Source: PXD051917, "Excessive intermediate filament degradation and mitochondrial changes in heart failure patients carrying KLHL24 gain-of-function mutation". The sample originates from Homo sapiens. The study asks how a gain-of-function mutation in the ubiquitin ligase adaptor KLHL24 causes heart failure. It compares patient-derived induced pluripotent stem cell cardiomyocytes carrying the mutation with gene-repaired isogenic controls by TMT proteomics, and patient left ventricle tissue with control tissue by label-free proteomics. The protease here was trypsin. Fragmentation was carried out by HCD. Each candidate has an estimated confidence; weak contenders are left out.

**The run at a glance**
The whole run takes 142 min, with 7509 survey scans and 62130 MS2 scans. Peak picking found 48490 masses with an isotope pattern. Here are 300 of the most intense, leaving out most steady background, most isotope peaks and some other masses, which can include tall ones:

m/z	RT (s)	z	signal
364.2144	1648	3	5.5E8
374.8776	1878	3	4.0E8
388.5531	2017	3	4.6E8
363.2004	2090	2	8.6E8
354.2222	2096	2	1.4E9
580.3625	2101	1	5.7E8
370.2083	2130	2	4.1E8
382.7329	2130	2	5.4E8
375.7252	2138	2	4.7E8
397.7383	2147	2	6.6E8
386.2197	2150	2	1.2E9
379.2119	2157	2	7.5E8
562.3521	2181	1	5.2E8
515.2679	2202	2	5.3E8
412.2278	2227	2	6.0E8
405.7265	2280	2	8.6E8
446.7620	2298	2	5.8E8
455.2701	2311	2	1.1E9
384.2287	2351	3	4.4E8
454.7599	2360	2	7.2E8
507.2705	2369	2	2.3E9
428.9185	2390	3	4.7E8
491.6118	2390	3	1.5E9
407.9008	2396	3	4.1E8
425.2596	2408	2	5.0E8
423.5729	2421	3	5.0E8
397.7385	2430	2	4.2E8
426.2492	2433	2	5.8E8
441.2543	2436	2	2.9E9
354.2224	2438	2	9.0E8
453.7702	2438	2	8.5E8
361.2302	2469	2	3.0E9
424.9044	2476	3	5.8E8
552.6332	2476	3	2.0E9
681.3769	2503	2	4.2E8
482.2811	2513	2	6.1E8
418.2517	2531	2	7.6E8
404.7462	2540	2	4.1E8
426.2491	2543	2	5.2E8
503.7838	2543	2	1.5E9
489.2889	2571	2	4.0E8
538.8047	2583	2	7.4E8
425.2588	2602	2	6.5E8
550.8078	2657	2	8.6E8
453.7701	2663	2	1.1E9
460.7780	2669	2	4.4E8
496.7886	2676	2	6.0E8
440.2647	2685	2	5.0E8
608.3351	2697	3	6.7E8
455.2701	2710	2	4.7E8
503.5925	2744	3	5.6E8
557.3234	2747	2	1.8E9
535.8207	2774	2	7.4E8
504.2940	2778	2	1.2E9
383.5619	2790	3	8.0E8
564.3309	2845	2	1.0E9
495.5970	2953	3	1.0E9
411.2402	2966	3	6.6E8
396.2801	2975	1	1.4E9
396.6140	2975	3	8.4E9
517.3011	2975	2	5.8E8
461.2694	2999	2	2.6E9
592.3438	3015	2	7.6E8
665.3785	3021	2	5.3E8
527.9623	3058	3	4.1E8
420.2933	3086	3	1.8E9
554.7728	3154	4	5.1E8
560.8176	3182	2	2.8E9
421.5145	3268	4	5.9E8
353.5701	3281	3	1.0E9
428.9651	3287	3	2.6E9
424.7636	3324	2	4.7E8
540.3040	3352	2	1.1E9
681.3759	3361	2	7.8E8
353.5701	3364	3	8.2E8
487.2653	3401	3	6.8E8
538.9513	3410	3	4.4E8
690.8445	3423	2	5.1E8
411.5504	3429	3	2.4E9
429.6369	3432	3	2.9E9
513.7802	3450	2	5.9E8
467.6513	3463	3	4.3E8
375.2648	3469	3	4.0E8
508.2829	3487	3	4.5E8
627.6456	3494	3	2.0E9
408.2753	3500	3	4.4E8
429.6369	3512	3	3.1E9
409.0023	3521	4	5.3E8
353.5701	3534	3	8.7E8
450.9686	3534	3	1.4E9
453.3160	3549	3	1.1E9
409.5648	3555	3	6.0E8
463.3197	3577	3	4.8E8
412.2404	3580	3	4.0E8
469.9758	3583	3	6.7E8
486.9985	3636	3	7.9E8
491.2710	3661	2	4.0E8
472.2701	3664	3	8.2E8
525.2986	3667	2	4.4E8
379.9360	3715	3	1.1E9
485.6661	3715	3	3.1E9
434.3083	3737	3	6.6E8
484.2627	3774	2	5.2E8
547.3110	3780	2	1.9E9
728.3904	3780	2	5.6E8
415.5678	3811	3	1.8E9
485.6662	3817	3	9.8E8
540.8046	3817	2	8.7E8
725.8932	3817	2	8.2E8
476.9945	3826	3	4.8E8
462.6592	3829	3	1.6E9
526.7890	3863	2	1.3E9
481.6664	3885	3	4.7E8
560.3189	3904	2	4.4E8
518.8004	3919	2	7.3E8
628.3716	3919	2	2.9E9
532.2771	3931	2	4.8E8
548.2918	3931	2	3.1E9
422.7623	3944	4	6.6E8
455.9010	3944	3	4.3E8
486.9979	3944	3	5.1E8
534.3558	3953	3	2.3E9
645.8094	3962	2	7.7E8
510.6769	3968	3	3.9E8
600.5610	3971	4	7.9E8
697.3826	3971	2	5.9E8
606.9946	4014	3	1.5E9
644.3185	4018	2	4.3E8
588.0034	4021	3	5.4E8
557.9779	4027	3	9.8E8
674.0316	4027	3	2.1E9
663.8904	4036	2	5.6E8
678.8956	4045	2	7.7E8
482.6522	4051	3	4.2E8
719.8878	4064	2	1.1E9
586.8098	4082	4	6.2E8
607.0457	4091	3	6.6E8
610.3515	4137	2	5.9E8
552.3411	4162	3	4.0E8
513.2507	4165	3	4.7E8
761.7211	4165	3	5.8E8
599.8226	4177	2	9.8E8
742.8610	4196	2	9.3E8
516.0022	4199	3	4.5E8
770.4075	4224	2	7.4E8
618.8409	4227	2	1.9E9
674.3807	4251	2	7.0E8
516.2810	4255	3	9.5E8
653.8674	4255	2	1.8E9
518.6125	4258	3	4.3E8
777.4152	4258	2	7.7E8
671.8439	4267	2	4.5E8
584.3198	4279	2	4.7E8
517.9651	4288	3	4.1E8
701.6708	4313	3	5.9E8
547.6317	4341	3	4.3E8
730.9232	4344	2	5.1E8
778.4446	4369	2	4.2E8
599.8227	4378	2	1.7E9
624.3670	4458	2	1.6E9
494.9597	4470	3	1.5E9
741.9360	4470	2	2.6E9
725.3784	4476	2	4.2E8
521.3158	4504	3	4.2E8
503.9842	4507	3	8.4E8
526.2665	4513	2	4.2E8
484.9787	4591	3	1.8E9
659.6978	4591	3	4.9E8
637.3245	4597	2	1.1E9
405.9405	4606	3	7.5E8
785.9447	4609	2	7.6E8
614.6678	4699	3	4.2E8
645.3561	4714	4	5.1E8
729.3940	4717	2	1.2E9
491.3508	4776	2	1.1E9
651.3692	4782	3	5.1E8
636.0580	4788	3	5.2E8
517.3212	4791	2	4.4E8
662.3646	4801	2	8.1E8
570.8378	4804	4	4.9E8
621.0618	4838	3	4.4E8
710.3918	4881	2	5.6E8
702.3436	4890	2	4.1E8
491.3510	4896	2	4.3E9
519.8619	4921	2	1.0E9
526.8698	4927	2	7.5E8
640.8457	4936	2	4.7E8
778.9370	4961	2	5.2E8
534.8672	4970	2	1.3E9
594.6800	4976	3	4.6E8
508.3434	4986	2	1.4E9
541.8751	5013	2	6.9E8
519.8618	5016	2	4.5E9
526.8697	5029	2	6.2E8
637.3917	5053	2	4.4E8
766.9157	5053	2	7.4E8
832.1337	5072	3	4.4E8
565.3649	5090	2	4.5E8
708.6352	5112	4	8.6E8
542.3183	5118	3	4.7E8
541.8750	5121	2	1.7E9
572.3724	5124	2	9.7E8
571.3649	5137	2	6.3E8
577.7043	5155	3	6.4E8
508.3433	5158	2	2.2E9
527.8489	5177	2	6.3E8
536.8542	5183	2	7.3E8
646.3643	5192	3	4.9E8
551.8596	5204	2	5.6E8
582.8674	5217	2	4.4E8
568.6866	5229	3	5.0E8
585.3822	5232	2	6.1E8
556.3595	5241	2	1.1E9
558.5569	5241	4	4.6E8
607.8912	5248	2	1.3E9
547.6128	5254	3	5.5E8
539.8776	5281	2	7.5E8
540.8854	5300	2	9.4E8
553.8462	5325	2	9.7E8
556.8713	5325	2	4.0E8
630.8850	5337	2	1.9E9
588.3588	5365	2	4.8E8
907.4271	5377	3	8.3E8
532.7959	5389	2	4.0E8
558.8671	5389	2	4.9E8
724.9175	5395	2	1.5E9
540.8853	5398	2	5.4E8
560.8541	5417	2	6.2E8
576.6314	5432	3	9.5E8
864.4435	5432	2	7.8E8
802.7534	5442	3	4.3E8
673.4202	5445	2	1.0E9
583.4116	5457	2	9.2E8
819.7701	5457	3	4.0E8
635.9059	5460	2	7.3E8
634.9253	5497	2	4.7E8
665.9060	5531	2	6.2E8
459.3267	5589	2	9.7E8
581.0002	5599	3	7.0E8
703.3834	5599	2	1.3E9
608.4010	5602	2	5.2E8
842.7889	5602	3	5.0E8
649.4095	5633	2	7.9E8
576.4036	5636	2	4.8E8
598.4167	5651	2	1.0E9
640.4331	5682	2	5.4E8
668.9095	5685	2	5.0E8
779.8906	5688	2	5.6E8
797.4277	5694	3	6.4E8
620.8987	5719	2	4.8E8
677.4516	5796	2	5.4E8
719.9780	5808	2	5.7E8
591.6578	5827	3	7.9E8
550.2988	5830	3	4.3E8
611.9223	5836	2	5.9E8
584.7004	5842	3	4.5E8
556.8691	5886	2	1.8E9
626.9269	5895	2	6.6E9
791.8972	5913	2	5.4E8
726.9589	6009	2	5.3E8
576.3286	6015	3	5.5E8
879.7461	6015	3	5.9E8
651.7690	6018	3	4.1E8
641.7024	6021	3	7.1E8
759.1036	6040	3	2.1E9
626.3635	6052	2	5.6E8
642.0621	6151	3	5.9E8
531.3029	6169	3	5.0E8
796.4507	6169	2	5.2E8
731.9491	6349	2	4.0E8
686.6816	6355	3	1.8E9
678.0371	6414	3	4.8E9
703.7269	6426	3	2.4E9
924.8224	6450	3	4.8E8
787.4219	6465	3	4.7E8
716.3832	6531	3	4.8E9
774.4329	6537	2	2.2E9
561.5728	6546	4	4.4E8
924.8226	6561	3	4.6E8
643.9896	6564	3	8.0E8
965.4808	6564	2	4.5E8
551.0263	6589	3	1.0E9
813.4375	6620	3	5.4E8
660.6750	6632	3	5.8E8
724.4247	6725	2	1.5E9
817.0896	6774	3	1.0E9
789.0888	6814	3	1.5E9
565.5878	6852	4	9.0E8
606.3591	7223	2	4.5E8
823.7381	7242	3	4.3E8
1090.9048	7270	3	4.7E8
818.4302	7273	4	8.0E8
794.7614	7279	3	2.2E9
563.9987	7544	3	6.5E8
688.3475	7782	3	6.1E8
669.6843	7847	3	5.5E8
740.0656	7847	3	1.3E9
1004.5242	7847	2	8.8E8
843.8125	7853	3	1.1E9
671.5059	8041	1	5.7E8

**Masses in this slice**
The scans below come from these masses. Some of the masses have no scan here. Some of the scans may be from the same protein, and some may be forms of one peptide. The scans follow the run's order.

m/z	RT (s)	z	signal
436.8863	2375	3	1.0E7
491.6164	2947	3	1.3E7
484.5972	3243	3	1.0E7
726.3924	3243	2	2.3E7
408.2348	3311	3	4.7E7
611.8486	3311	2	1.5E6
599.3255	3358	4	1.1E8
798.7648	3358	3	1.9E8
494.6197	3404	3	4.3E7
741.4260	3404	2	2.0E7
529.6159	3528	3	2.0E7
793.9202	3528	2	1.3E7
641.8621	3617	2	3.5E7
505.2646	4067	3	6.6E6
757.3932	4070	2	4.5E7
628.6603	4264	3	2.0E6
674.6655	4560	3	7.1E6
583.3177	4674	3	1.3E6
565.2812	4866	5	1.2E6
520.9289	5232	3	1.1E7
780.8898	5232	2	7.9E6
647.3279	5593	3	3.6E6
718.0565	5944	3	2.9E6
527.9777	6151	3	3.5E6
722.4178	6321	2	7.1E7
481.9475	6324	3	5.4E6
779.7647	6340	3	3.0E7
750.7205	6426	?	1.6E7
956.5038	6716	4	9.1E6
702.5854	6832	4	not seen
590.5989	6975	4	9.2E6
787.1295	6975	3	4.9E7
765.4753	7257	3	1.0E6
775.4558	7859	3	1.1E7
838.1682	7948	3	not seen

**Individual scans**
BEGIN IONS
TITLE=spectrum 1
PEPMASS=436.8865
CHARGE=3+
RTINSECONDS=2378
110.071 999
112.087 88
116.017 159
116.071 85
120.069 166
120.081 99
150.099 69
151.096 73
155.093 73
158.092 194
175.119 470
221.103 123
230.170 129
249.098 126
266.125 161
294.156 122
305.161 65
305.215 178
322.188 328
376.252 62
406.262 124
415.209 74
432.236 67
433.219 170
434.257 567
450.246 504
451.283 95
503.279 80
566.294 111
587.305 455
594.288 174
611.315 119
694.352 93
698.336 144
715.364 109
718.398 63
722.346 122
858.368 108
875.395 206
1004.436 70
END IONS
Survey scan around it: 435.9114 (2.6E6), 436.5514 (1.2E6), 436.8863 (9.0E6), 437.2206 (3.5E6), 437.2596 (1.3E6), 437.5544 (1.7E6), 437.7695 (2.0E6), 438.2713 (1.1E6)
Sequence: [TMTpro]-EC[Carbamidomethyl]QHQFR
Conf.: confident
Explained peaks: 110.071 is imm. H, 112.087 is imm. R-NH3, 120.081 is imm. F, 158.092 is y(1)-NH3, 175.119 is y(1), 266.125 is internal QH, 294.156 is y(4)²⁺, 305.161 is y(2)-NH3, 305.215 is whole tag, 322.188 is y(2), 406.262 is a(1), 432.236 is y(3)-H2O, 433.219 is y(3)-NH3, 434.257 is b(1), 450.246 is y(3), 566.294 is a(2), 587.305 is y(4), 594.288 is b(2), 694.352 is a(3), 698.336 is y(5)-NH3, 715.364 is y(5), 722.346 is b(3), 858.368 is y(6)-NH3, 875.395 is y(6)

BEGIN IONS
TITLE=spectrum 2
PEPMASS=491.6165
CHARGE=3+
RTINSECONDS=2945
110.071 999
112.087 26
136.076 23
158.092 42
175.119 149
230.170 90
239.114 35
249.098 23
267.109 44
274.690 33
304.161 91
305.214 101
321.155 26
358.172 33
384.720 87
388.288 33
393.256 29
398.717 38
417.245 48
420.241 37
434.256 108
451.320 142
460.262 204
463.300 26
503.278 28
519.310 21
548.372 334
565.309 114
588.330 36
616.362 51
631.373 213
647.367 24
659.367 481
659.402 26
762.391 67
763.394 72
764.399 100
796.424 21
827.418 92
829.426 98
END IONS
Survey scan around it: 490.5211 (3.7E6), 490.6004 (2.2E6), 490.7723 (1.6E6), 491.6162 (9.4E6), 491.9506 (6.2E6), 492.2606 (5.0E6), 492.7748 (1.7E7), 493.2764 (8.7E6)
Sequence: [TMTpro]-EGPAHEPK[TMTpro]
Conf.: confident
Explained peaks: 110.071 is imm. H, 239.114 is internal HE-CO, 249.098 is internal HE-H2O, 267.109 is internal HE, 274.690 is y(2)²⁺, 305.214 is whole tag, 398.717 is b(5)²⁺, 434.256 is b(1), 451.320 is y(1), 548.372 is y(2), 588.330 is b(3), 631.373 is a(4), 659.367 is b(4), 659.402 is y(3)-H2O, 796.424 is b(5)

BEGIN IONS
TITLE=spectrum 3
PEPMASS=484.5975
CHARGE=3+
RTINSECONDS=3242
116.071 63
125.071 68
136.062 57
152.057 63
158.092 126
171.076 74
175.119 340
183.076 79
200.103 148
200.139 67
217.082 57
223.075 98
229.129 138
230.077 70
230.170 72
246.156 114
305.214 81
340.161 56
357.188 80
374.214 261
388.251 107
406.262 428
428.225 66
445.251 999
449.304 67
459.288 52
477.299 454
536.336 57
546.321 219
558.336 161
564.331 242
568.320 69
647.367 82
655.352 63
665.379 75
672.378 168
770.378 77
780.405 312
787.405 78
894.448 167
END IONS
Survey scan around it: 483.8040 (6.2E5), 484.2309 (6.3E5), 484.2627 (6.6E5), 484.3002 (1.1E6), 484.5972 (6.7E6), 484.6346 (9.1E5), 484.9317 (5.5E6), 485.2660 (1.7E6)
Sequence: [TMTpro]-TASTN[Deamidated]NIAQAR
Conf.: confident
Explained peaks: 158.092 is y(1)-NH3, 175.119 is y(1), 200.103 is internal AQ, 217.082 is internal TN[Deamidated], 229.129 is y(2)-NH3, 230.077 is internal N[Deamidated]N, 246.156 is y(2), 305.214 is whole tag, 357.188 is y(3)-NH3, 374.214 is y(3), 406.262 is b(1), 428.225 is y(4)-NH3, 445.251 is y(4), 449.304 is a(2), 459.288 is b(2)-H2O, 477.299 is b(2), 536.336 is a(3), 546.321 is b(3)-H2O, 558.336 is y(5), 564.331 is b(3), 647.367 is b(4)-H2O, 655.352 is y(6)-NH3, 665.379 is b(4), 672.378 is y(6), 770.378 is y(7)-NH3, 780.405 is b(5), 787.405 is y(7), 894.448 is b(6)

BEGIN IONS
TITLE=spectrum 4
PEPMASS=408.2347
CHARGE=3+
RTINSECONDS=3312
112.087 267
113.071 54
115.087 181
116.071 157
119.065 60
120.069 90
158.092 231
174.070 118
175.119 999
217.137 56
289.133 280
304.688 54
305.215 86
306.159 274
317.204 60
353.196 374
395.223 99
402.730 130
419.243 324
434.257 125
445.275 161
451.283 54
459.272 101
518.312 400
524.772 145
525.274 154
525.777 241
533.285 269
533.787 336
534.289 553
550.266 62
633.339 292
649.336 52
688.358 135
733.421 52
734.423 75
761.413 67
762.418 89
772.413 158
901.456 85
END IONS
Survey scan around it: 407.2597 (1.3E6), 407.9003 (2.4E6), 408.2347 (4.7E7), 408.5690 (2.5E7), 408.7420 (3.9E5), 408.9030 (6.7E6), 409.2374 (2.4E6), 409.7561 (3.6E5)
Sequence: [TMTpro]-ERDVIMR
Conf.: confident
Explained peaks: 112.087 is imm. R-NH3, 158.092 is y(1)-NH3, 175.119 is y(1), 289.133 is y(2)-NH3, 305.215 is whole tag, 306.159 is y(2), 353.196 is b(3)²⁺, 395.223 is y(6)²⁺, 402.730 is b(4)²⁺, 419.243 is y(3), 434.257 is b(1), 459.272 is b(5)²⁺, 518.312 is y(4), 633.339 is y(5), 688.358 is b(3)-NH3, 772.413 is y(6)-NH3

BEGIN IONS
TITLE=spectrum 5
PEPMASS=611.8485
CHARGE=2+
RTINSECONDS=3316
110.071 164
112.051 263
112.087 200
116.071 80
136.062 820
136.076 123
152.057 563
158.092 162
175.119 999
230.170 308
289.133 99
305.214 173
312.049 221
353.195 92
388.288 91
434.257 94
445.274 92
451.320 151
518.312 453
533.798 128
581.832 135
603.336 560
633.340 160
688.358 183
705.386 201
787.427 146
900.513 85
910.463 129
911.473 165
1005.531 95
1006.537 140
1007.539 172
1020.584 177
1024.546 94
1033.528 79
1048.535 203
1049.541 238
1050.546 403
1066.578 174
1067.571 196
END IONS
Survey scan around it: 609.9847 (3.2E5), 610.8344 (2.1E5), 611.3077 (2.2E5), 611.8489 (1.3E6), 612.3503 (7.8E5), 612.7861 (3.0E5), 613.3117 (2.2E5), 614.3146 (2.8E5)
Same neutral mass as scan 4, at another charge and at about the same time. Shared peaks include scan 4's b(1), y(1), y(4) and y(5).
Sequence: [TMTpro]-ERDVIMR
Conf.: confident
Explained peaks: 112.087 is imm. R-NH3, 158.092 is y(1)-NH3, 175.119 is y(1), 289.133 is y(2)-NH3, 305.214 is whole tag, 434.257 is b(1), 518.312 is y(4), 603.336 is precursor-NH3²⁺, 633.340 is y(5), 688.358 is b(3)-NH3, 705.386 is b(3), 787.427 is b(4)-NH3, 900.513 is b(5)-NH3

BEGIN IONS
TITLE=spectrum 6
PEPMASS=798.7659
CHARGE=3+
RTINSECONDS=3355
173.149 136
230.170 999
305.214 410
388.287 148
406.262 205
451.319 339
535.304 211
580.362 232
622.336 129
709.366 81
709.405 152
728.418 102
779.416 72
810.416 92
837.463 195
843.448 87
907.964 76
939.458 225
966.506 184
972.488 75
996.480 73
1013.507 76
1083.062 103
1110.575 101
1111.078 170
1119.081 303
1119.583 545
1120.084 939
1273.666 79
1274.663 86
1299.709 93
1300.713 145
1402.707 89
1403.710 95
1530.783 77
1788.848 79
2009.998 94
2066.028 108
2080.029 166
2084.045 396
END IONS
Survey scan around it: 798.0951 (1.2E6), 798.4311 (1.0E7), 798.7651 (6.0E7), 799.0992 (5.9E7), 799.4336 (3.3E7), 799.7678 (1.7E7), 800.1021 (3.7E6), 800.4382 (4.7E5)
Sequence: [TMTpro]-TESSTEGK[TMTpro]EQEEK[TMTpro]
Conf.: confident
Explained peaks: 305.214 is whole tag, 406.262 is b(1), 451.319 is y(1), 535.304 is b(2), 580.362 is y(2), 622.336 is b(3), 709.366 is b(4), 709.405 is y(3), 728.418 is y(7)²⁺, 779.416 is b(9)²⁺, 810.416 is b(5), 837.463 is y(4), 843.448 is b(10)²⁺, 907.964 is b(11)²⁺, 939.458 is b(6), 966.506 is y(5), 972.488 is b(12)²⁺, 996.480 is b(7)

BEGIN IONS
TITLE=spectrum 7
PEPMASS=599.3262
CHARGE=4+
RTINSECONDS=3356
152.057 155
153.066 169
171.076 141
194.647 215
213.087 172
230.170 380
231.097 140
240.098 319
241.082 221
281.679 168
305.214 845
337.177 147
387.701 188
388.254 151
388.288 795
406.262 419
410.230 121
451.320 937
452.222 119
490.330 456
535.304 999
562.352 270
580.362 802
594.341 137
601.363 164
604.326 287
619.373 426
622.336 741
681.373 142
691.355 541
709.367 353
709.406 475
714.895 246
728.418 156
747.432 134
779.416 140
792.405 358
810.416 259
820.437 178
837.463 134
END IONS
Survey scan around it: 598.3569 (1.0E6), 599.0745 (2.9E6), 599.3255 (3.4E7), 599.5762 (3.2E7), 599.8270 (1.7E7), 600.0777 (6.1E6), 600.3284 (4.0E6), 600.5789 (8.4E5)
The same neutral mass as scan 6, in a different charge state and at about the same time. Recurring here: that scan's b(4), b(5), b(9)²⁺, y(1), y(2), y(3), y(4) and y(7)²⁺.
Sequence: [TMTpro]-TESSTEGK[TMTpro]EQEEK[TMTpro]
Conf.: confident
Explained peaks: 213.087 is internal TE-H2O, 231.097 is internal TE, 281.679 is y(2)-H2O²⁺, 305.214 is whole tag, 406.262 is b(1), 410.230 is y(4)-H2O²⁺, 451.320 is y(1), 490.330 is internal GK[TMTpro], 535.304 is b(2), 562.352 is y(2)-H2O, 580.362 is y(2), 594.341 is a(3), 601.363 is internal EGK[TMTpro]-H2O, 604.326 is b(3)-H2O, 619.373 is internal EGK[TMTpro], 622.336 is b(3), 681.373 is a(4), 691.355 is b(4)-H2O, 709.367 is b(4), 709.406 is y(3), 714.895 is b(8)²⁺, 728.418 is y(7)²⁺, 747.432 is internal GK[TMTpro]EQ, 779.416 is b(9)²⁺, 792.405 is b(5)-H2O, 810.416 is b(5), 820.437 is y(4)-NH3, 837.463 is y(4)

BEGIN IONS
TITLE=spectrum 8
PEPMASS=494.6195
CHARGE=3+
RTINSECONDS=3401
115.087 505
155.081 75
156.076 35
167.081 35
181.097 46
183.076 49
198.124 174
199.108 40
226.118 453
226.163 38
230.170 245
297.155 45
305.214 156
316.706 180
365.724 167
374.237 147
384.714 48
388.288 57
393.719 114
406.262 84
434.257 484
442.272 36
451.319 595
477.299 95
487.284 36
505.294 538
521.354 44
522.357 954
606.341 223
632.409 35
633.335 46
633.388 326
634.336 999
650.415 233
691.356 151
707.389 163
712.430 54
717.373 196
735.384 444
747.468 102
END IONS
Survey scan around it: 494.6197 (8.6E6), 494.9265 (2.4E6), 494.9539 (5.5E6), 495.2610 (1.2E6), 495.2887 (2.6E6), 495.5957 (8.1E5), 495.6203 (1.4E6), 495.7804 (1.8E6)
Sequence: [TMTpro]-EAETPQAK[TMTpro]
Conf.: confident
Explained peaks: 181.097 is internal TP-H2O, 198.124 is internal PQ-CO, 199.108 is internal TP, 226.118 is internal PQ, 226.163 is y(1)²⁺, 297.155 is internal PQA, 305.214 is whole tag, 365.724 is y(4)-NH3²⁺, 374.237 is y(4)²⁺, 406.262 is a(1), 434.257 is b(1), 451.319 is y(1), 477.299 is a(2), 487.284 is b(2)-H2O, 505.294 is b(2), 522.357 is y(2), 606.341 is a(3), 632.409 is y(3)-H2O, 633.388 is y(3)-NH3, 634.336 is b(3), 650.415 is y(3), 707.389 is a(4), 717.373 is b(4)-H2O, 735.384 is b(4), 747.468 is y(4)

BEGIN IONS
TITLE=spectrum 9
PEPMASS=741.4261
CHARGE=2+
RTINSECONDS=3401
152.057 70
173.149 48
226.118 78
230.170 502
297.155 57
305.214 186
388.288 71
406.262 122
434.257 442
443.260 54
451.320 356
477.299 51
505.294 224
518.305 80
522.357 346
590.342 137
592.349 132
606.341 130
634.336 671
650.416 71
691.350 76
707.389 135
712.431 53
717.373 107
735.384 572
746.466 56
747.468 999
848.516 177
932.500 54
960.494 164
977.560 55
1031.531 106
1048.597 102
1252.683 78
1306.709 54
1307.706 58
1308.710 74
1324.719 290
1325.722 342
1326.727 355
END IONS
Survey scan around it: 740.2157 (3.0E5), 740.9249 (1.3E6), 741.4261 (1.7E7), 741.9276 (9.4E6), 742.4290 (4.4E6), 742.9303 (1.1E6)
Same neutral mass as scan 8, at another charge and at about the same time. The peaks in common include scan 8's b(1), b(2), b(3), b(4), y(1), y(2), y(3) and y(4).
Sequence: [TMTpro]-EAETPQAK[TMTpro]
Conf.: confident
Explained peaks: 226.118 is internal PQ, 297.155 is internal PQA, 305.214 is whole tag, 406.262 is a(1), 434.257 is b(1), 451.320 is y(1), 477.299 is a(2), 505.294 is b(2), 522.357 is y(2), 606.341 is a(3), 634.336 is b(3), 650.416 is y(3), 707.389 is a(4), 717.373 is b(4)-H2O, 735.384 is b(4), 747.468 is y(4), 848.516 is y(5), 932.500 is a(6), 960.494 is b(6), 977.560 is y(6), 1031.531 is b(7), 1048.597 is y(7)

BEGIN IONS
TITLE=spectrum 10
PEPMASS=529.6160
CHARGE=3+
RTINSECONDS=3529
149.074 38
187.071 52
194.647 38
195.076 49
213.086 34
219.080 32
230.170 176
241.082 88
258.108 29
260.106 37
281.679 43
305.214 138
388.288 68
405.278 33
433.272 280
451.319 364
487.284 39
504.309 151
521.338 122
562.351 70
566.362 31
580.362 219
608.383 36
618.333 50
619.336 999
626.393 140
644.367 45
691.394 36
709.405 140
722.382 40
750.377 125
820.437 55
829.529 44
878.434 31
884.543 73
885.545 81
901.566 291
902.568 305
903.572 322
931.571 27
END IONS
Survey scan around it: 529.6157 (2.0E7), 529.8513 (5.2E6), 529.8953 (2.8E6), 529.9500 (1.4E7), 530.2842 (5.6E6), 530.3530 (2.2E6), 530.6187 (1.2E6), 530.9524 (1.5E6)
Sequence: [TMTpro]-QADMQEEK[TMTpro]
Conf.: confident
Explained peaks: 187.071 is internal AD, 258.108 is internal QE, 260.106 is internal MQ, 281.679 is y(2)-H2O²⁺, 305.214 is whole tag, 405.278 is a(1), 433.272 is b(1), 451.319 is y(1), 487.284 is b(2)-NH3, 504.309 is b(2), 562.351 is y(2)-H2O, 580.362 is y(2), 619.336 is b(3), 691.394 is y(3)-H2O, 709.405 is y(3), 722.382 is a(4), 750.377 is b(4), 820.437 is y(4)-NH3, 878.434 is b(5)

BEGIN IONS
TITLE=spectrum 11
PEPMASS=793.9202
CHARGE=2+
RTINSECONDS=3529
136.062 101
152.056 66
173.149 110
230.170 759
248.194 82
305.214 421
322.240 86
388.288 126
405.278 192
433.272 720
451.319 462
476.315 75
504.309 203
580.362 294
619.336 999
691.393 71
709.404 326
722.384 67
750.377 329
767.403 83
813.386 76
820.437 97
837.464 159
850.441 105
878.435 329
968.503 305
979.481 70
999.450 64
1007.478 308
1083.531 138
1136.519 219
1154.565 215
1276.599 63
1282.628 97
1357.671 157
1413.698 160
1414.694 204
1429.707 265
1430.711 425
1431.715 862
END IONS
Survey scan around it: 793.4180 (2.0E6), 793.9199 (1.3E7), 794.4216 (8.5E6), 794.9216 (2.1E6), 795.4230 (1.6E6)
The same neutral mass as scan 10, at another charge and at about the same time. Recurring here: that scan's b(1), b(2), b(3), b(4), b(5), y(1), y(2) and y(3).
Sequence: [TMTpro]-QADMQEEK[TMTpro]
Conf.: confident
Explained peaks: 305.214 is whole tag, 405.278 is a(1), 433.272 is b(1), 451.319 is y(1), 476.315 is a(2), 504.309 is b(2), 580.362 is y(2), 619.336 is b(3), 691.393 is y(3)-H2O, 709.404 is y(3), 722.384 is a(4), 750.377 is b(4), 820.437 is y(4)-NH3, 837.464 is y(4), 850.441 is a(5), 878.435 is b(5), 968.503 is y(5), 979.481 is a(6), 1007.478 is b(6), 1083.531 is y(6), 1136.519 is b(7), 1154.565 is y(7)

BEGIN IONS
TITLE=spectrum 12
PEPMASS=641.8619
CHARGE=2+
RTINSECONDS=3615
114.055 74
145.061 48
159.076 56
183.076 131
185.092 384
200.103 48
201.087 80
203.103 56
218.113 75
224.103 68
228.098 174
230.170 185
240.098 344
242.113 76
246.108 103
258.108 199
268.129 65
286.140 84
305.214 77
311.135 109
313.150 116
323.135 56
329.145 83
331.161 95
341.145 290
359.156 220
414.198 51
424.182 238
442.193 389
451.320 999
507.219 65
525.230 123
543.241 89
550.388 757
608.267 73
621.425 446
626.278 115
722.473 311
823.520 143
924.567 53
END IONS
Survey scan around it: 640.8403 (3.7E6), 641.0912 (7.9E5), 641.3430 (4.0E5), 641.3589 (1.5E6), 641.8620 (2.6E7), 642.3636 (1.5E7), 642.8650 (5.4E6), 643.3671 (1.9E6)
Sequence: [Acetyl]-ASGTTTTAVK[TMTpro]
Conf.: confident
Explained peaks: 114.055 is b(1), 145.061 is internal SG, 159.076 is internal GT, 183.076 is b(2)-H2O, 185.092 is internal TT-H2O, 201.087 is b(2), 203.103 is internal TT, 228.098 is internal SGT-H2O, 240.098 is b(3)-H2O, 246.108 is internal SGT, 258.108 is b(3), 305.214 is whole tag, 331.161 is a(4), 341.145 is b(4)-H2O, 359.156 is b(4), 442.193 is b(5)-H2O, 451.320 is y(1), 543.241 is b(6)-H2O, 550.388 is y(2), 621.425 is y(3), 722.473 is y(4), 823.520 is y(5), 924.567 is y(6)

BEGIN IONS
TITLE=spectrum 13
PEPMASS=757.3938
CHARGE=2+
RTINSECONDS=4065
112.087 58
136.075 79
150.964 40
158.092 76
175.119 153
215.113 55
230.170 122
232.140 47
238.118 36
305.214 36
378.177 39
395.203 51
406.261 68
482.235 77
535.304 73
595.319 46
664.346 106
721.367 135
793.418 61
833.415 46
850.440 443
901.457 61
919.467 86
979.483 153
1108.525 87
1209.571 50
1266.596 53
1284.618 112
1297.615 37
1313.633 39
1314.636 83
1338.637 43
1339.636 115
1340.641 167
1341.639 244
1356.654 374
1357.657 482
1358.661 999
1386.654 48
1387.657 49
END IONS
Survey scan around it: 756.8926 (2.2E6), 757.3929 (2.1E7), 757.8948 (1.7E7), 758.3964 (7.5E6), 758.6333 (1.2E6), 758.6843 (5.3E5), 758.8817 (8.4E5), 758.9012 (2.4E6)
Sequence: [TMTpro]-TEEGPTLSYGR
Conf.: confident
Explained peaks: 112.087 is imm. R-NH3, 136.075 is imm. Y, 158.092 is y(1)-NH3, 175.119 is y(1), 215.113 is y(2)-NH3, 232.140 is y(2), 305.214 is whole tag, 378.177 is y(3)-NH3, 395.203 is y(3), 406.261 is b(1), 482.235 is y(4), 535.304 is b(2), 595.319 is y(5), 664.346 is b(3), 721.367 is b(4), 793.418 is y(7), 833.415 is y(8)-NH3, 850.440 is y(8), 901.457 is b(6)-H2O, 919.467 is b(6), 979.483 is y(9), 1108.525 is y(10)

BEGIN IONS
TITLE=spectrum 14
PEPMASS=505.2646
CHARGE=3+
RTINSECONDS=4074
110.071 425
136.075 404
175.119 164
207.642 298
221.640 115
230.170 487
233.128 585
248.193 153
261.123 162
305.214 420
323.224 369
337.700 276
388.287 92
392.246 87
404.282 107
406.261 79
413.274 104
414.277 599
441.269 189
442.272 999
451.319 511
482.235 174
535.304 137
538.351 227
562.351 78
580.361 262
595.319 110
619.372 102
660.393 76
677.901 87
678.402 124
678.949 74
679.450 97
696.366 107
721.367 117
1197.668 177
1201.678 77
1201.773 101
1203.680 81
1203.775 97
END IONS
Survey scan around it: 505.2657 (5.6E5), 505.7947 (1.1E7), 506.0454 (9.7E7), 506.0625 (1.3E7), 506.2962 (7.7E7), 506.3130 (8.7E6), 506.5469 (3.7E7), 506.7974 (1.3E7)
The same neutral mass as scan 13, at another charge and at about the same time. Recurring here: scan 13's b(1), b(2), b(4), y(1), y(4) and y(5).
Sequence: [TMTpro]-TEEGPTLSYGR
Conf.: probable
Explained peaks: 136.075 is imm. Y, 175.119 is y(1), 305.214 is whole tag, 406.261 is b(1), 482.235 is y(4), 535.304 is b(2), 595.319 is y(5), 696.366 is y(6), 721.367 is b(4)

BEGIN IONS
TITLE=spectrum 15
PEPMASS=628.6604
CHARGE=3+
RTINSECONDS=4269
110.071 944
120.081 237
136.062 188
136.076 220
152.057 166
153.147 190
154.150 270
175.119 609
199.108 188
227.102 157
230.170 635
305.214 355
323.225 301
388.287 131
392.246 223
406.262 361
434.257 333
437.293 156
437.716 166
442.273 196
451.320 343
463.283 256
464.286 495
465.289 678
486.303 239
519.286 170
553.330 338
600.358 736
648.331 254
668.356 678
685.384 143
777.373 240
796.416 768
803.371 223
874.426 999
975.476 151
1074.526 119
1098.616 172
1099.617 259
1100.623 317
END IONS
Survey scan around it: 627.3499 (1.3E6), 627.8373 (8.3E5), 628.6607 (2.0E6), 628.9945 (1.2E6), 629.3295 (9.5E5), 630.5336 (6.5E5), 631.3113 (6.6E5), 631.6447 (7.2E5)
Sequence: [TMTpro]-HVLDNPTPEMEAAR
Conf.: unlikely
Explained peaks: 110.071 is imm. H, 175.119 is y(1), 305.214 is whole tag, 442.273 is b(1), 803.371 is y(7)

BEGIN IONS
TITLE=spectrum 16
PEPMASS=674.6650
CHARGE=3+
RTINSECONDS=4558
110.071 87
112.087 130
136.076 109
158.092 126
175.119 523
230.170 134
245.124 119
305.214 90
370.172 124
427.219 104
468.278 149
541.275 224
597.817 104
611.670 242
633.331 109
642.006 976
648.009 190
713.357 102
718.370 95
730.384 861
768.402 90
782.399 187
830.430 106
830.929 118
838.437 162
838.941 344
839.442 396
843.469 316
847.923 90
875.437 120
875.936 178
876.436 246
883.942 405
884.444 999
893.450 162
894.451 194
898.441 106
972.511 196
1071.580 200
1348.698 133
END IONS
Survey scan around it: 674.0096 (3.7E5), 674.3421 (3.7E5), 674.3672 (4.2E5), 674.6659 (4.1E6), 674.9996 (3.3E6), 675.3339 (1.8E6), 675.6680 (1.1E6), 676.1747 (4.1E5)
Sequence: unknown

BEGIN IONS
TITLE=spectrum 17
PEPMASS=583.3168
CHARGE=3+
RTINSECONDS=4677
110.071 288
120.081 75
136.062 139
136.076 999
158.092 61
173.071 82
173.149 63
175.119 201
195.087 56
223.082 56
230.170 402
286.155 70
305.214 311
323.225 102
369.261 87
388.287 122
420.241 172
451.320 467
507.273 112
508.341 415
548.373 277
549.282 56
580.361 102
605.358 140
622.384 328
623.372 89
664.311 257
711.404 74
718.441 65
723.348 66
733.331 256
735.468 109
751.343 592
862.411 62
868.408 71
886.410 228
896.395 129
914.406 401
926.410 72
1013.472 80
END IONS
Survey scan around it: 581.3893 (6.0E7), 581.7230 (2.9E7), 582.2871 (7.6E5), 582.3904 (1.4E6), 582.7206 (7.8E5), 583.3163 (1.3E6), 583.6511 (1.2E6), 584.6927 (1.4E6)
Sequence: [TMTpro]-DEDSYVINGK[TMTpro]
Conf.: confident
Explained peaks: 136.076 is imm. Y, 305.214 is whole tag, 420.241 is b(1), 451.320 is y(1), 508.341 is y(2), 549.282 is b(2), 605.358 is y(3)-NH3, 622.384 is y(3), 664.311 is b(3), 718.441 is y(4)-NH3, 723.348 is a(4), 733.331 is b(4)-H2O, 735.468 is y(4), 751.343 is b(4), 886.410 is a(5), 896.395 is b(5)-H2O, 914.406 is b(5), 1013.472 is b(6)

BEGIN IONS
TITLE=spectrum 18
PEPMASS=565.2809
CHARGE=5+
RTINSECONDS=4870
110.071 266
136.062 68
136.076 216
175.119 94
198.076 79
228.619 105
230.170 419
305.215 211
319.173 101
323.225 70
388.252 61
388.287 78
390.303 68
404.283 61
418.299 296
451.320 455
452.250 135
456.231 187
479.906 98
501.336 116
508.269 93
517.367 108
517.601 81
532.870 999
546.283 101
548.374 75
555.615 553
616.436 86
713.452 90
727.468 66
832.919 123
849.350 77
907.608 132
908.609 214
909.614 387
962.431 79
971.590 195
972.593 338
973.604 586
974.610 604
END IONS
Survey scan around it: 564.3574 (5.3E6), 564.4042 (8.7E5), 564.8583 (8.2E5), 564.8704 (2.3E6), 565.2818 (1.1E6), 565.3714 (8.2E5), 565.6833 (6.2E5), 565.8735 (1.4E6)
Sequence: [TMTpro]-RDSFDDRGPSLNPVLDYDHGSR
Conf.: probable
Explained peaks: 110.071 is imm. H, 136.076 is imm. Y, 175.119 is y(1), 228.619 is y(4)²⁺, 305.215 is whole tag, 319.173 is y(3), 456.231 is y(4), 479.906 is b(10)³⁺, 517.601 is b(11)³⁺, 555.615 is b(12)³⁺, 832.919 is b(12)²⁺, 849.350 is y(7), 962.431 is y(8)

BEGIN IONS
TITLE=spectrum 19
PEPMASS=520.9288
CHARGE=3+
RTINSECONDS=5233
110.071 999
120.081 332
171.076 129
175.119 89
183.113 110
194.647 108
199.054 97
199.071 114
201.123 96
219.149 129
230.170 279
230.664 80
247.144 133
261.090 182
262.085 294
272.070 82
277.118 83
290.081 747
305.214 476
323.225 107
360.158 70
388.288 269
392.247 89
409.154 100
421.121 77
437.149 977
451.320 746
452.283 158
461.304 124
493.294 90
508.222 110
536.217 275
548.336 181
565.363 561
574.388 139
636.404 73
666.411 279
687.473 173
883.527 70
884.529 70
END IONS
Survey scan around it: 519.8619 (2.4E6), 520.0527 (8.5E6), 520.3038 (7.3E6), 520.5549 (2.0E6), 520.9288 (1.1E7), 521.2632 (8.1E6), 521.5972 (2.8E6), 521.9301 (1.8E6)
Sequence: C[Carbamidomethyl]EFVMEVTNK[TMTpro]
Conf.: confident
Explained peaks: 120.081 is imm. F, 183.113 is internal VT-H2O, 201.123 is internal VT, 219.149 is internal FV-CO, 247.144 is internal FV, 261.090 is internal ME, 262.085 is a(2), 272.070 is b(2)-H2O, 277.118 is internal EF, 290.081 is b(2), 305.214 is whole tag, 360.158 is internal VME, 409.154 is a(3), 437.149 is b(3), 451.320 is y(1), 508.222 is a(4), 536.217 is b(4), 548.336 is y(2)-NH3, 565.363 is y(2), 666.411 is y(3)

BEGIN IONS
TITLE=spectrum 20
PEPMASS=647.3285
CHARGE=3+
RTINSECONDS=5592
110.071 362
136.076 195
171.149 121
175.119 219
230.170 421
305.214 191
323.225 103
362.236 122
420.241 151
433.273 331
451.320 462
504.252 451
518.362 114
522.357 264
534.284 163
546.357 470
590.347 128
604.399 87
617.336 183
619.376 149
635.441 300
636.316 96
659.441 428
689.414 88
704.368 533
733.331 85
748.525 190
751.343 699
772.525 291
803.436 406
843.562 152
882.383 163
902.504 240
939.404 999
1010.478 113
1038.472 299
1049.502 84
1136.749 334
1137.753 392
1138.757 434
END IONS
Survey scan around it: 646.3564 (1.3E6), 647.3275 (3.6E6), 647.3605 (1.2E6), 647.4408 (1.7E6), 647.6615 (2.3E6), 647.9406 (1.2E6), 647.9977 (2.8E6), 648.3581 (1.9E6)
Sequence: [TMTpro]-DSEDMGVVVSLGTGNR
Conf.: confident
Explained peaks: 175.119 is y(1), 305.214 is whole tag, 420.241 is b(1), 504.252 is y(5), 617.336 is y(6), 636.316 is b(3), 704.368 is y(7), 733.331 is b(4)-H2O, 751.343 is b(4), 803.436 is y(8), 882.383 is b(5), 902.504 is y(9), 939.404 is b(6), 1010.478 is a(7), 1038.472 is b(7)

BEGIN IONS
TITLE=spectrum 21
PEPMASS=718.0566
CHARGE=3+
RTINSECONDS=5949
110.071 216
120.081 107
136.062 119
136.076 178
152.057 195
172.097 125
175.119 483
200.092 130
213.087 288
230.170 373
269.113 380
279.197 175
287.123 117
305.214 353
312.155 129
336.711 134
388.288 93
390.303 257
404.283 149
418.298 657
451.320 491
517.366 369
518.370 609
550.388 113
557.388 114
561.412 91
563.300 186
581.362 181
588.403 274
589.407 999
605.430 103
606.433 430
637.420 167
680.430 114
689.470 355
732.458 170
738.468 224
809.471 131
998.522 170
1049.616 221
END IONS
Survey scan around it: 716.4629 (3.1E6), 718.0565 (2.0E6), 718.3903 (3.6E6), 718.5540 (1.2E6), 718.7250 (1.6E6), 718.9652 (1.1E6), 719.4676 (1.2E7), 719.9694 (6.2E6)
Sequence: [TMTpro]-IYVEAEQVEDDRLLR
Conf.: confident
Explained peaks: 136.076 is imm. Y, 175.119 is y(1), 279.197 is y(4)²⁺, 305.214 is whole tag, 336.711 is y(5)²⁺, 390.303 is a(1), 418.298 is b(1), 557.388 is y(4), 563.300 is y(9)-H2O²⁺, 581.362 is b(2), 680.430 is b(3), 809.471 is b(4), 998.522 is y(8)-NH3

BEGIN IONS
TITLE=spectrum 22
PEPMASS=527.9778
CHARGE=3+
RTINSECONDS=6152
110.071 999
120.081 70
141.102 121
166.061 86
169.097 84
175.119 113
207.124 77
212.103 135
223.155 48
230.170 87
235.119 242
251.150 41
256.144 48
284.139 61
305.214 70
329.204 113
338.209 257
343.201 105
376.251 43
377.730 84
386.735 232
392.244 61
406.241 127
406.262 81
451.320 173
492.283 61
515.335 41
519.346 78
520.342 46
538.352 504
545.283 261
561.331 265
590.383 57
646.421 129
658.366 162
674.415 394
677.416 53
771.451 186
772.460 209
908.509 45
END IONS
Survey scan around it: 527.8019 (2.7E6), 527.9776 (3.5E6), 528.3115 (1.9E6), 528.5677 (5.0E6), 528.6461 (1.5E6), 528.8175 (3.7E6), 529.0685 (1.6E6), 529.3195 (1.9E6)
Sequence: [TMTpro]-AAGGLHLLPWSR
Conf.: confident
Explained peaks: 110.071 is imm. H, 175.119 is y(1), 223.155 is internal LH-CO, 251.150 is internal LH, 256.144 is internal PW-CO, 284.139 is internal PW, 305.214 is whole tag, 376.251 is b(1), 406.241 is b(6)²⁺, 545.283 is y(4), 561.331 is b(4), 646.421 is a(5), 658.366 is y(5), 674.415 is b(5), 771.451 is y(6), 908.509 is y(7)

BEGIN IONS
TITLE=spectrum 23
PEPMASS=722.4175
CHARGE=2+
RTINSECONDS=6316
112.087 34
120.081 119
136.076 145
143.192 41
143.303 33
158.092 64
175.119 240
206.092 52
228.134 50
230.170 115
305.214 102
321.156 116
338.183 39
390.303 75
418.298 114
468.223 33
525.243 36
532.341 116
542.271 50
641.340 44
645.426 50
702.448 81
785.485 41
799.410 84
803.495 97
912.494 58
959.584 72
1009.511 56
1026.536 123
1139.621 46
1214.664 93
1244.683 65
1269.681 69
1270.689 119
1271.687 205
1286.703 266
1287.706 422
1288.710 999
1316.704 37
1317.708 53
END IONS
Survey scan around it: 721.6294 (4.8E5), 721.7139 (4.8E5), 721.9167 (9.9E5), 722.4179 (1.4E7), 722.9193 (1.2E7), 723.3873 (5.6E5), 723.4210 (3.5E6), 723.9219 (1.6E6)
Sequence: [TMTpro]-LNLGTVGFYR
Conf.: confident
Explained peaks: 112.087 is imm. R-NH3, 120.081 is imm. F, 136.076 is imm. Y, 158.092 is y(1)-NH3, 175.119 is y(1), 305.214 is whole tag, 321.156 is y(2)-NH3, 338.183 is y(2), 390.303 is a(1), 418.298 is b(1), 468.223 is y(3)-NH3, 525.243 is y(4)-NH3, 532.341 is b(2), 542.271 is y(4), 641.340 is y(5), 645.426 is b(3), 702.448 is b(4), 785.485 is b(5)-H2O, 799.410 is y(7), 803.495 is b(5), 912.494 is y(8), 959.584 is b(7), 1009.511 is y(9)-NH3, 1026.536 is y(9)

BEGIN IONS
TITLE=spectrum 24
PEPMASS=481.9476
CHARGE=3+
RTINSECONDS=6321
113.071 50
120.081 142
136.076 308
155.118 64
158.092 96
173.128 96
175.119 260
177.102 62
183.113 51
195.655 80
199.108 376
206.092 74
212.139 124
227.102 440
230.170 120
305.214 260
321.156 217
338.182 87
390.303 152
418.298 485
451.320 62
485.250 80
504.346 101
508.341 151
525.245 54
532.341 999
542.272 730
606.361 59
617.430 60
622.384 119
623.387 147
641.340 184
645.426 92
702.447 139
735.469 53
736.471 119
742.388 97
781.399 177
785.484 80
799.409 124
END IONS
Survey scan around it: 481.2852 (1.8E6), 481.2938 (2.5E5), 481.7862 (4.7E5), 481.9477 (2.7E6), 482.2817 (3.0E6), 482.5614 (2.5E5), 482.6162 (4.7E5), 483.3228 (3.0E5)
Same neutral mass as scan 23, in a different charge state and at about the same time. Recurring here: that scan's b(2), b(3), b(4), y(1), y(2), y(4), y(5) and y(7).
Sequence: [TMTpro]-LNLGTVGFYR
Conf.: confident
Explained peaks: 120.081 is imm. F, 136.076 is imm. Y, 158.092 is y(1)-NH3, 175.119 is y(1), 305.214 is whole tag, 321.156 is y(2)-NH3, 338.182 is y(2), 390.303 is a(1), 418.298 is b(1), 485.250 is y(3), 504.346 is a(2), 525.245 is y(4)-NH3, 532.341 is b(2), 542.272 is y(4), 617.430 is a(3), 641.340 is y(5), 645.426 is b(3), 702.447 is b(4), 742.388 is y(6), 781.399 is y(7)-H2O, 785.484 is b(5)-H2O, 799.409 is y(7)

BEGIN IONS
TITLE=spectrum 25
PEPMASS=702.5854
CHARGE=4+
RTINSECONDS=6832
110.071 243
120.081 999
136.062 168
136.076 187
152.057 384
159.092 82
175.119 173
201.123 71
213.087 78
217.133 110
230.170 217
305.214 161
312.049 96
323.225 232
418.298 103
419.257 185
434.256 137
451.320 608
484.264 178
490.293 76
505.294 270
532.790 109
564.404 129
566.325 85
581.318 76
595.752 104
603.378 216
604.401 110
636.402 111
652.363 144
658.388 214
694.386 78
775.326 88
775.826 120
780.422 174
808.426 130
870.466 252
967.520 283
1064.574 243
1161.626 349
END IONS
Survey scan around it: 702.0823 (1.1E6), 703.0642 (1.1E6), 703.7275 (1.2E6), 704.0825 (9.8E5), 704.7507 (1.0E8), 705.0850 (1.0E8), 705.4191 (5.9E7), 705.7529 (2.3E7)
Sequence: no peptide assigned

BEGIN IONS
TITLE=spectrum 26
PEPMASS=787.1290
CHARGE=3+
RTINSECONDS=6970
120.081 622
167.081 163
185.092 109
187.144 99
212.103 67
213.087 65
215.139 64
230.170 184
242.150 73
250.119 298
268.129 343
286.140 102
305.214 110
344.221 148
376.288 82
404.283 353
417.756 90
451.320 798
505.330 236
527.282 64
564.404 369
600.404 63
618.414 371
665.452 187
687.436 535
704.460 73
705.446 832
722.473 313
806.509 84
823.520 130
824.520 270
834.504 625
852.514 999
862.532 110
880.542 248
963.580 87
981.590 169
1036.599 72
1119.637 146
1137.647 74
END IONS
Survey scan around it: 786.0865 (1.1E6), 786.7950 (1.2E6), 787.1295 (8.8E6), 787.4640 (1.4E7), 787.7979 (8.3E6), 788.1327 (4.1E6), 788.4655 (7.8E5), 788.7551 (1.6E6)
Sequence: [TMTpro]-VTLSFPSTLQTGTGTLK[TMTpro]
Conf.: confident
Explained peaks: 120.081 is imm. F, 167.081 is internal PS-H2O, 185.092 is internal PS, 187.144 is internal TL-CO, 215.139 is internal TL, 242.150 is internal LQ, 268.129 is internal PST-H2O, 286.140 is internal PST, 305.214 is whole tag, 376.288 is a(1), 404.283 is b(1), 451.320 is y(1), 505.330 is b(2), 527.282 is internal PSTLQ, 564.404 is y(2), 600.404 is b(3)-H2O, 618.414 is b(3), 665.452 is y(3), 687.436 is b(4)-H2O, 704.460 is y(4)-H2O, 705.446 is b(4), 722.473 is y(4), 823.520 is y(5), 824.520 is a(5), 834.504 is b(5)-H2O, 852.514 is b(5), 862.532 is y(6)-H2O, 880.542 is y(6), 963.580 is y(7)-H2O, 981.590 is y(7), 1036.599 is b(7), 1119.637 is b(8)-H2O, 1137.647 is b(8)

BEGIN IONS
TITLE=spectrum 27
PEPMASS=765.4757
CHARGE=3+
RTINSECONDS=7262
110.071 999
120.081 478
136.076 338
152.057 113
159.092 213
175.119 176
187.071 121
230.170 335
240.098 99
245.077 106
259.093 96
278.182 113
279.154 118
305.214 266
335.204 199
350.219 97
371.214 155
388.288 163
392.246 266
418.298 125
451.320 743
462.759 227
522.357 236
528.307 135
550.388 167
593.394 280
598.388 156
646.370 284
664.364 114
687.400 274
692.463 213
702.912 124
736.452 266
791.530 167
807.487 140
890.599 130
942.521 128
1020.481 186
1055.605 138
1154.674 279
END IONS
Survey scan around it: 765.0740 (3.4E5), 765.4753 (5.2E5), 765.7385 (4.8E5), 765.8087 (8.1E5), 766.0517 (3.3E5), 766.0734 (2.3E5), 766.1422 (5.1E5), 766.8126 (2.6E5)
Sequence: [TMTpro]-SPPTPTGLVHLVVVAAK[TMTpro]
Conf.: confident
Explained peaks: 110.071 is imm. H, 305.214 is whole tag, 350.219 is internal LVH, 392.246 is b(1), 451.320 is y(1), 522.357 is y(2), 593.394 is y(3), 646.370 is b(10)²⁺, 687.400 is b(4), 692.463 is y(4), 702.912 is b(11)²⁺, 791.530 is y(5), 890.599 is y(6), 942.521 is b(7), 1055.605 is b(8), 1154.674 is b(9)

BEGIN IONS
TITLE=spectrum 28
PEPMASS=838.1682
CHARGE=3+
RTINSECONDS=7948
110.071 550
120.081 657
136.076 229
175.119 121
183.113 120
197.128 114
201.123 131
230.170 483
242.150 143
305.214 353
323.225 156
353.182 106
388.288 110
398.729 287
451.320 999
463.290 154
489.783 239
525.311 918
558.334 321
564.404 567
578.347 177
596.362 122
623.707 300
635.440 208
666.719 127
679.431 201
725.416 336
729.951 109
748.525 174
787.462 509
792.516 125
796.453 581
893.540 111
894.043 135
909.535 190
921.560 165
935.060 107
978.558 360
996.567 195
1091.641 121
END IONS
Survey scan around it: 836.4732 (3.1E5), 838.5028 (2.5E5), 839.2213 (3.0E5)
Sequence: [TMTpro]-TATFAISILQQIELDLK[TMTpro]
Conf.: confident
Explained peaks: 120.081 is imm. F, 183.113 is internal IS-H2O, 201.123 is internal IS, 242.150 is internal LQ, 305.214 is whole tag, 451.320 is y(1), 564.404 is y(2), 578.347 is b(3), 679.431 is y(3), 725.416 is b(4), 792.516 is y(4), 796.453 is b(5), 909.535 is b(6), 921.560 is y(5), 978.558 is b(7)-H2O, 996.567 is b(7), 1091.641 is b(8)-H2O

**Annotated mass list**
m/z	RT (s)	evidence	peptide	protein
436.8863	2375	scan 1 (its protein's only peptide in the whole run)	[TMTpro]-EC[Carbamidomethyl]QHQFR	WNT2 (or a close relative) (rests on one peptide)
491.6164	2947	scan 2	[TMTpro]-EGPAHEPK[TMTpro]	ADAR
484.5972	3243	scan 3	[TMTpro]-TASTN[Deamidated]NIAQAR	GNG12
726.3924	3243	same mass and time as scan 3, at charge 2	[TMTpro]-TASTN[Deamidated]NIAQAR	GNG12
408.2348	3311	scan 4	[TMTpro]-ERDVIMR	EIF4A1 (or a close relative)
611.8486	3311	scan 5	[TMTpro]-ERDVIMR	EIF4A1 (or a close relative)
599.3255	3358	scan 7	[TMTpro]-TESSTEGK[TMTpro]EQEEK[TMTpro]	MATR3
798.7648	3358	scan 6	[TMTpro]-TESSTEGK[TMTpro]EQEEK[TMTpro]	MATR3
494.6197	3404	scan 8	[TMTpro]-EAETPQAK[TMTpro]	NOLC1
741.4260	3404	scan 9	[TMTpro]-EAETPQAK[TMTpro]	NOLC1
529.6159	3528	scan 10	[TMTpro]-QADMQEEK[TMTpro]	NPEPPS
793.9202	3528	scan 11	[TMTpro]-QADMQEEK[TMTpro]	NPEPPS
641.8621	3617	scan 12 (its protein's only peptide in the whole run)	[Acetyl]-ASGTTTTAVK[TMTpro]	MTAP (rests on one peptide)
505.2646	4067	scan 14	[TMTpro]-TEEGPTLSYGR	MATR3
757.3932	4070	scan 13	[TMTpro]-TEEGPTLSYGR	MATR3
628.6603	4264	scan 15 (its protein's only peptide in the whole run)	[TMTpro]-HVLDNPTPEMEAAR (only a guess)	SLAIN1, if the peptide is right (rests on one peptide)
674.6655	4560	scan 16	unknown	-
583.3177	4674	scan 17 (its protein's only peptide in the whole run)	[TMTpro]-DEDSYVINGK[TMTpro]	ACAD11 (rests on one peptide)
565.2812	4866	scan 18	[TMTpro]-RDSFDDRGPSLNPVLDYDHGSR	MATR3
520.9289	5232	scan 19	C[Carbamidomethyl]EFVMEVTNK[TMTpro]	UGP2
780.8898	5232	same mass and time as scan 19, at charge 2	C[Carbamidomethyl]EFVMEVTNK[TMTpro]	UGP2
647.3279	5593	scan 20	[TMTpro]-DSEDMGVVVSLGTGNR	ADAR
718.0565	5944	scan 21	[TMTpro]-IYVEAEQVEDDRLLR	NPEPPS
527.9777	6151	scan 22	[TMTpro]-AAGGLHLLPWSR	KIAA2013
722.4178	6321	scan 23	[TMTpro]-LNLGTVGFYR	NPEPPS
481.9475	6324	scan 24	[TMTpro]-LNLGTVGFYR	NPEPPS
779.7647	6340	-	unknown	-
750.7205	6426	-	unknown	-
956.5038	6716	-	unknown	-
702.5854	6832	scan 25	unknown	-
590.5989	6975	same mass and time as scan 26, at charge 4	[TMTpro]-VTLSFPSTLQTGTGTLK[TMTpro]	NPEPPS (or a close relative)
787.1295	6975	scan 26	[TMTpro]-VTLSFPSTLQTGTGTLK[TMTpro]	NPEPPS (or a close relative)
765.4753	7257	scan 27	[TMTpro]-SPPTPTGLVHLVVVAAK[TMTpro]	KIAA2013
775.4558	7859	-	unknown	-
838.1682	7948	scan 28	[TMTpro]-TATFAISILQQIELDLK[TMTpro]	EIF4A1

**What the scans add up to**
- Scans 2 and 20: 2 peptides of Double-stranded RNA-specific adenosine deaminase (ADAR, P55265). These scans cover residues 638-645 and 877-892 of its 1226 residues.
- Scans 4, 5 and 28: 2 peptides of Eukaryotic initiation factor 4A-I (EIF4A1, P60842). These scans cover residues 83-99 and 310-316 of its 406 residues. 1 of the peptides could also come from a close relative.
- Scans 6, 7, 13, 14 and 18: 3 peptides of Matrin-3 (MATR3, P43243). These scans cover residues 150-160, 186-207 and 618-630 of its 847 residues.
- Scans 10, 11, 21, 23, 24 and 26: 4 peptides of Puromycin-sensitive aminopeptidase (NPEPPS, P55786). These scans cover residues 129-145, 506-520, 581-590 and 769-776 of its 919 residues. 1 of the peptides could also come from a close relative.
- Scans 22 and 27: 2 peptides of Uncharacterized protein KIAA2013 (KIAA2013, Q8IYS2). These scans cover residues 43-54 and 251-267 of its 634 residues.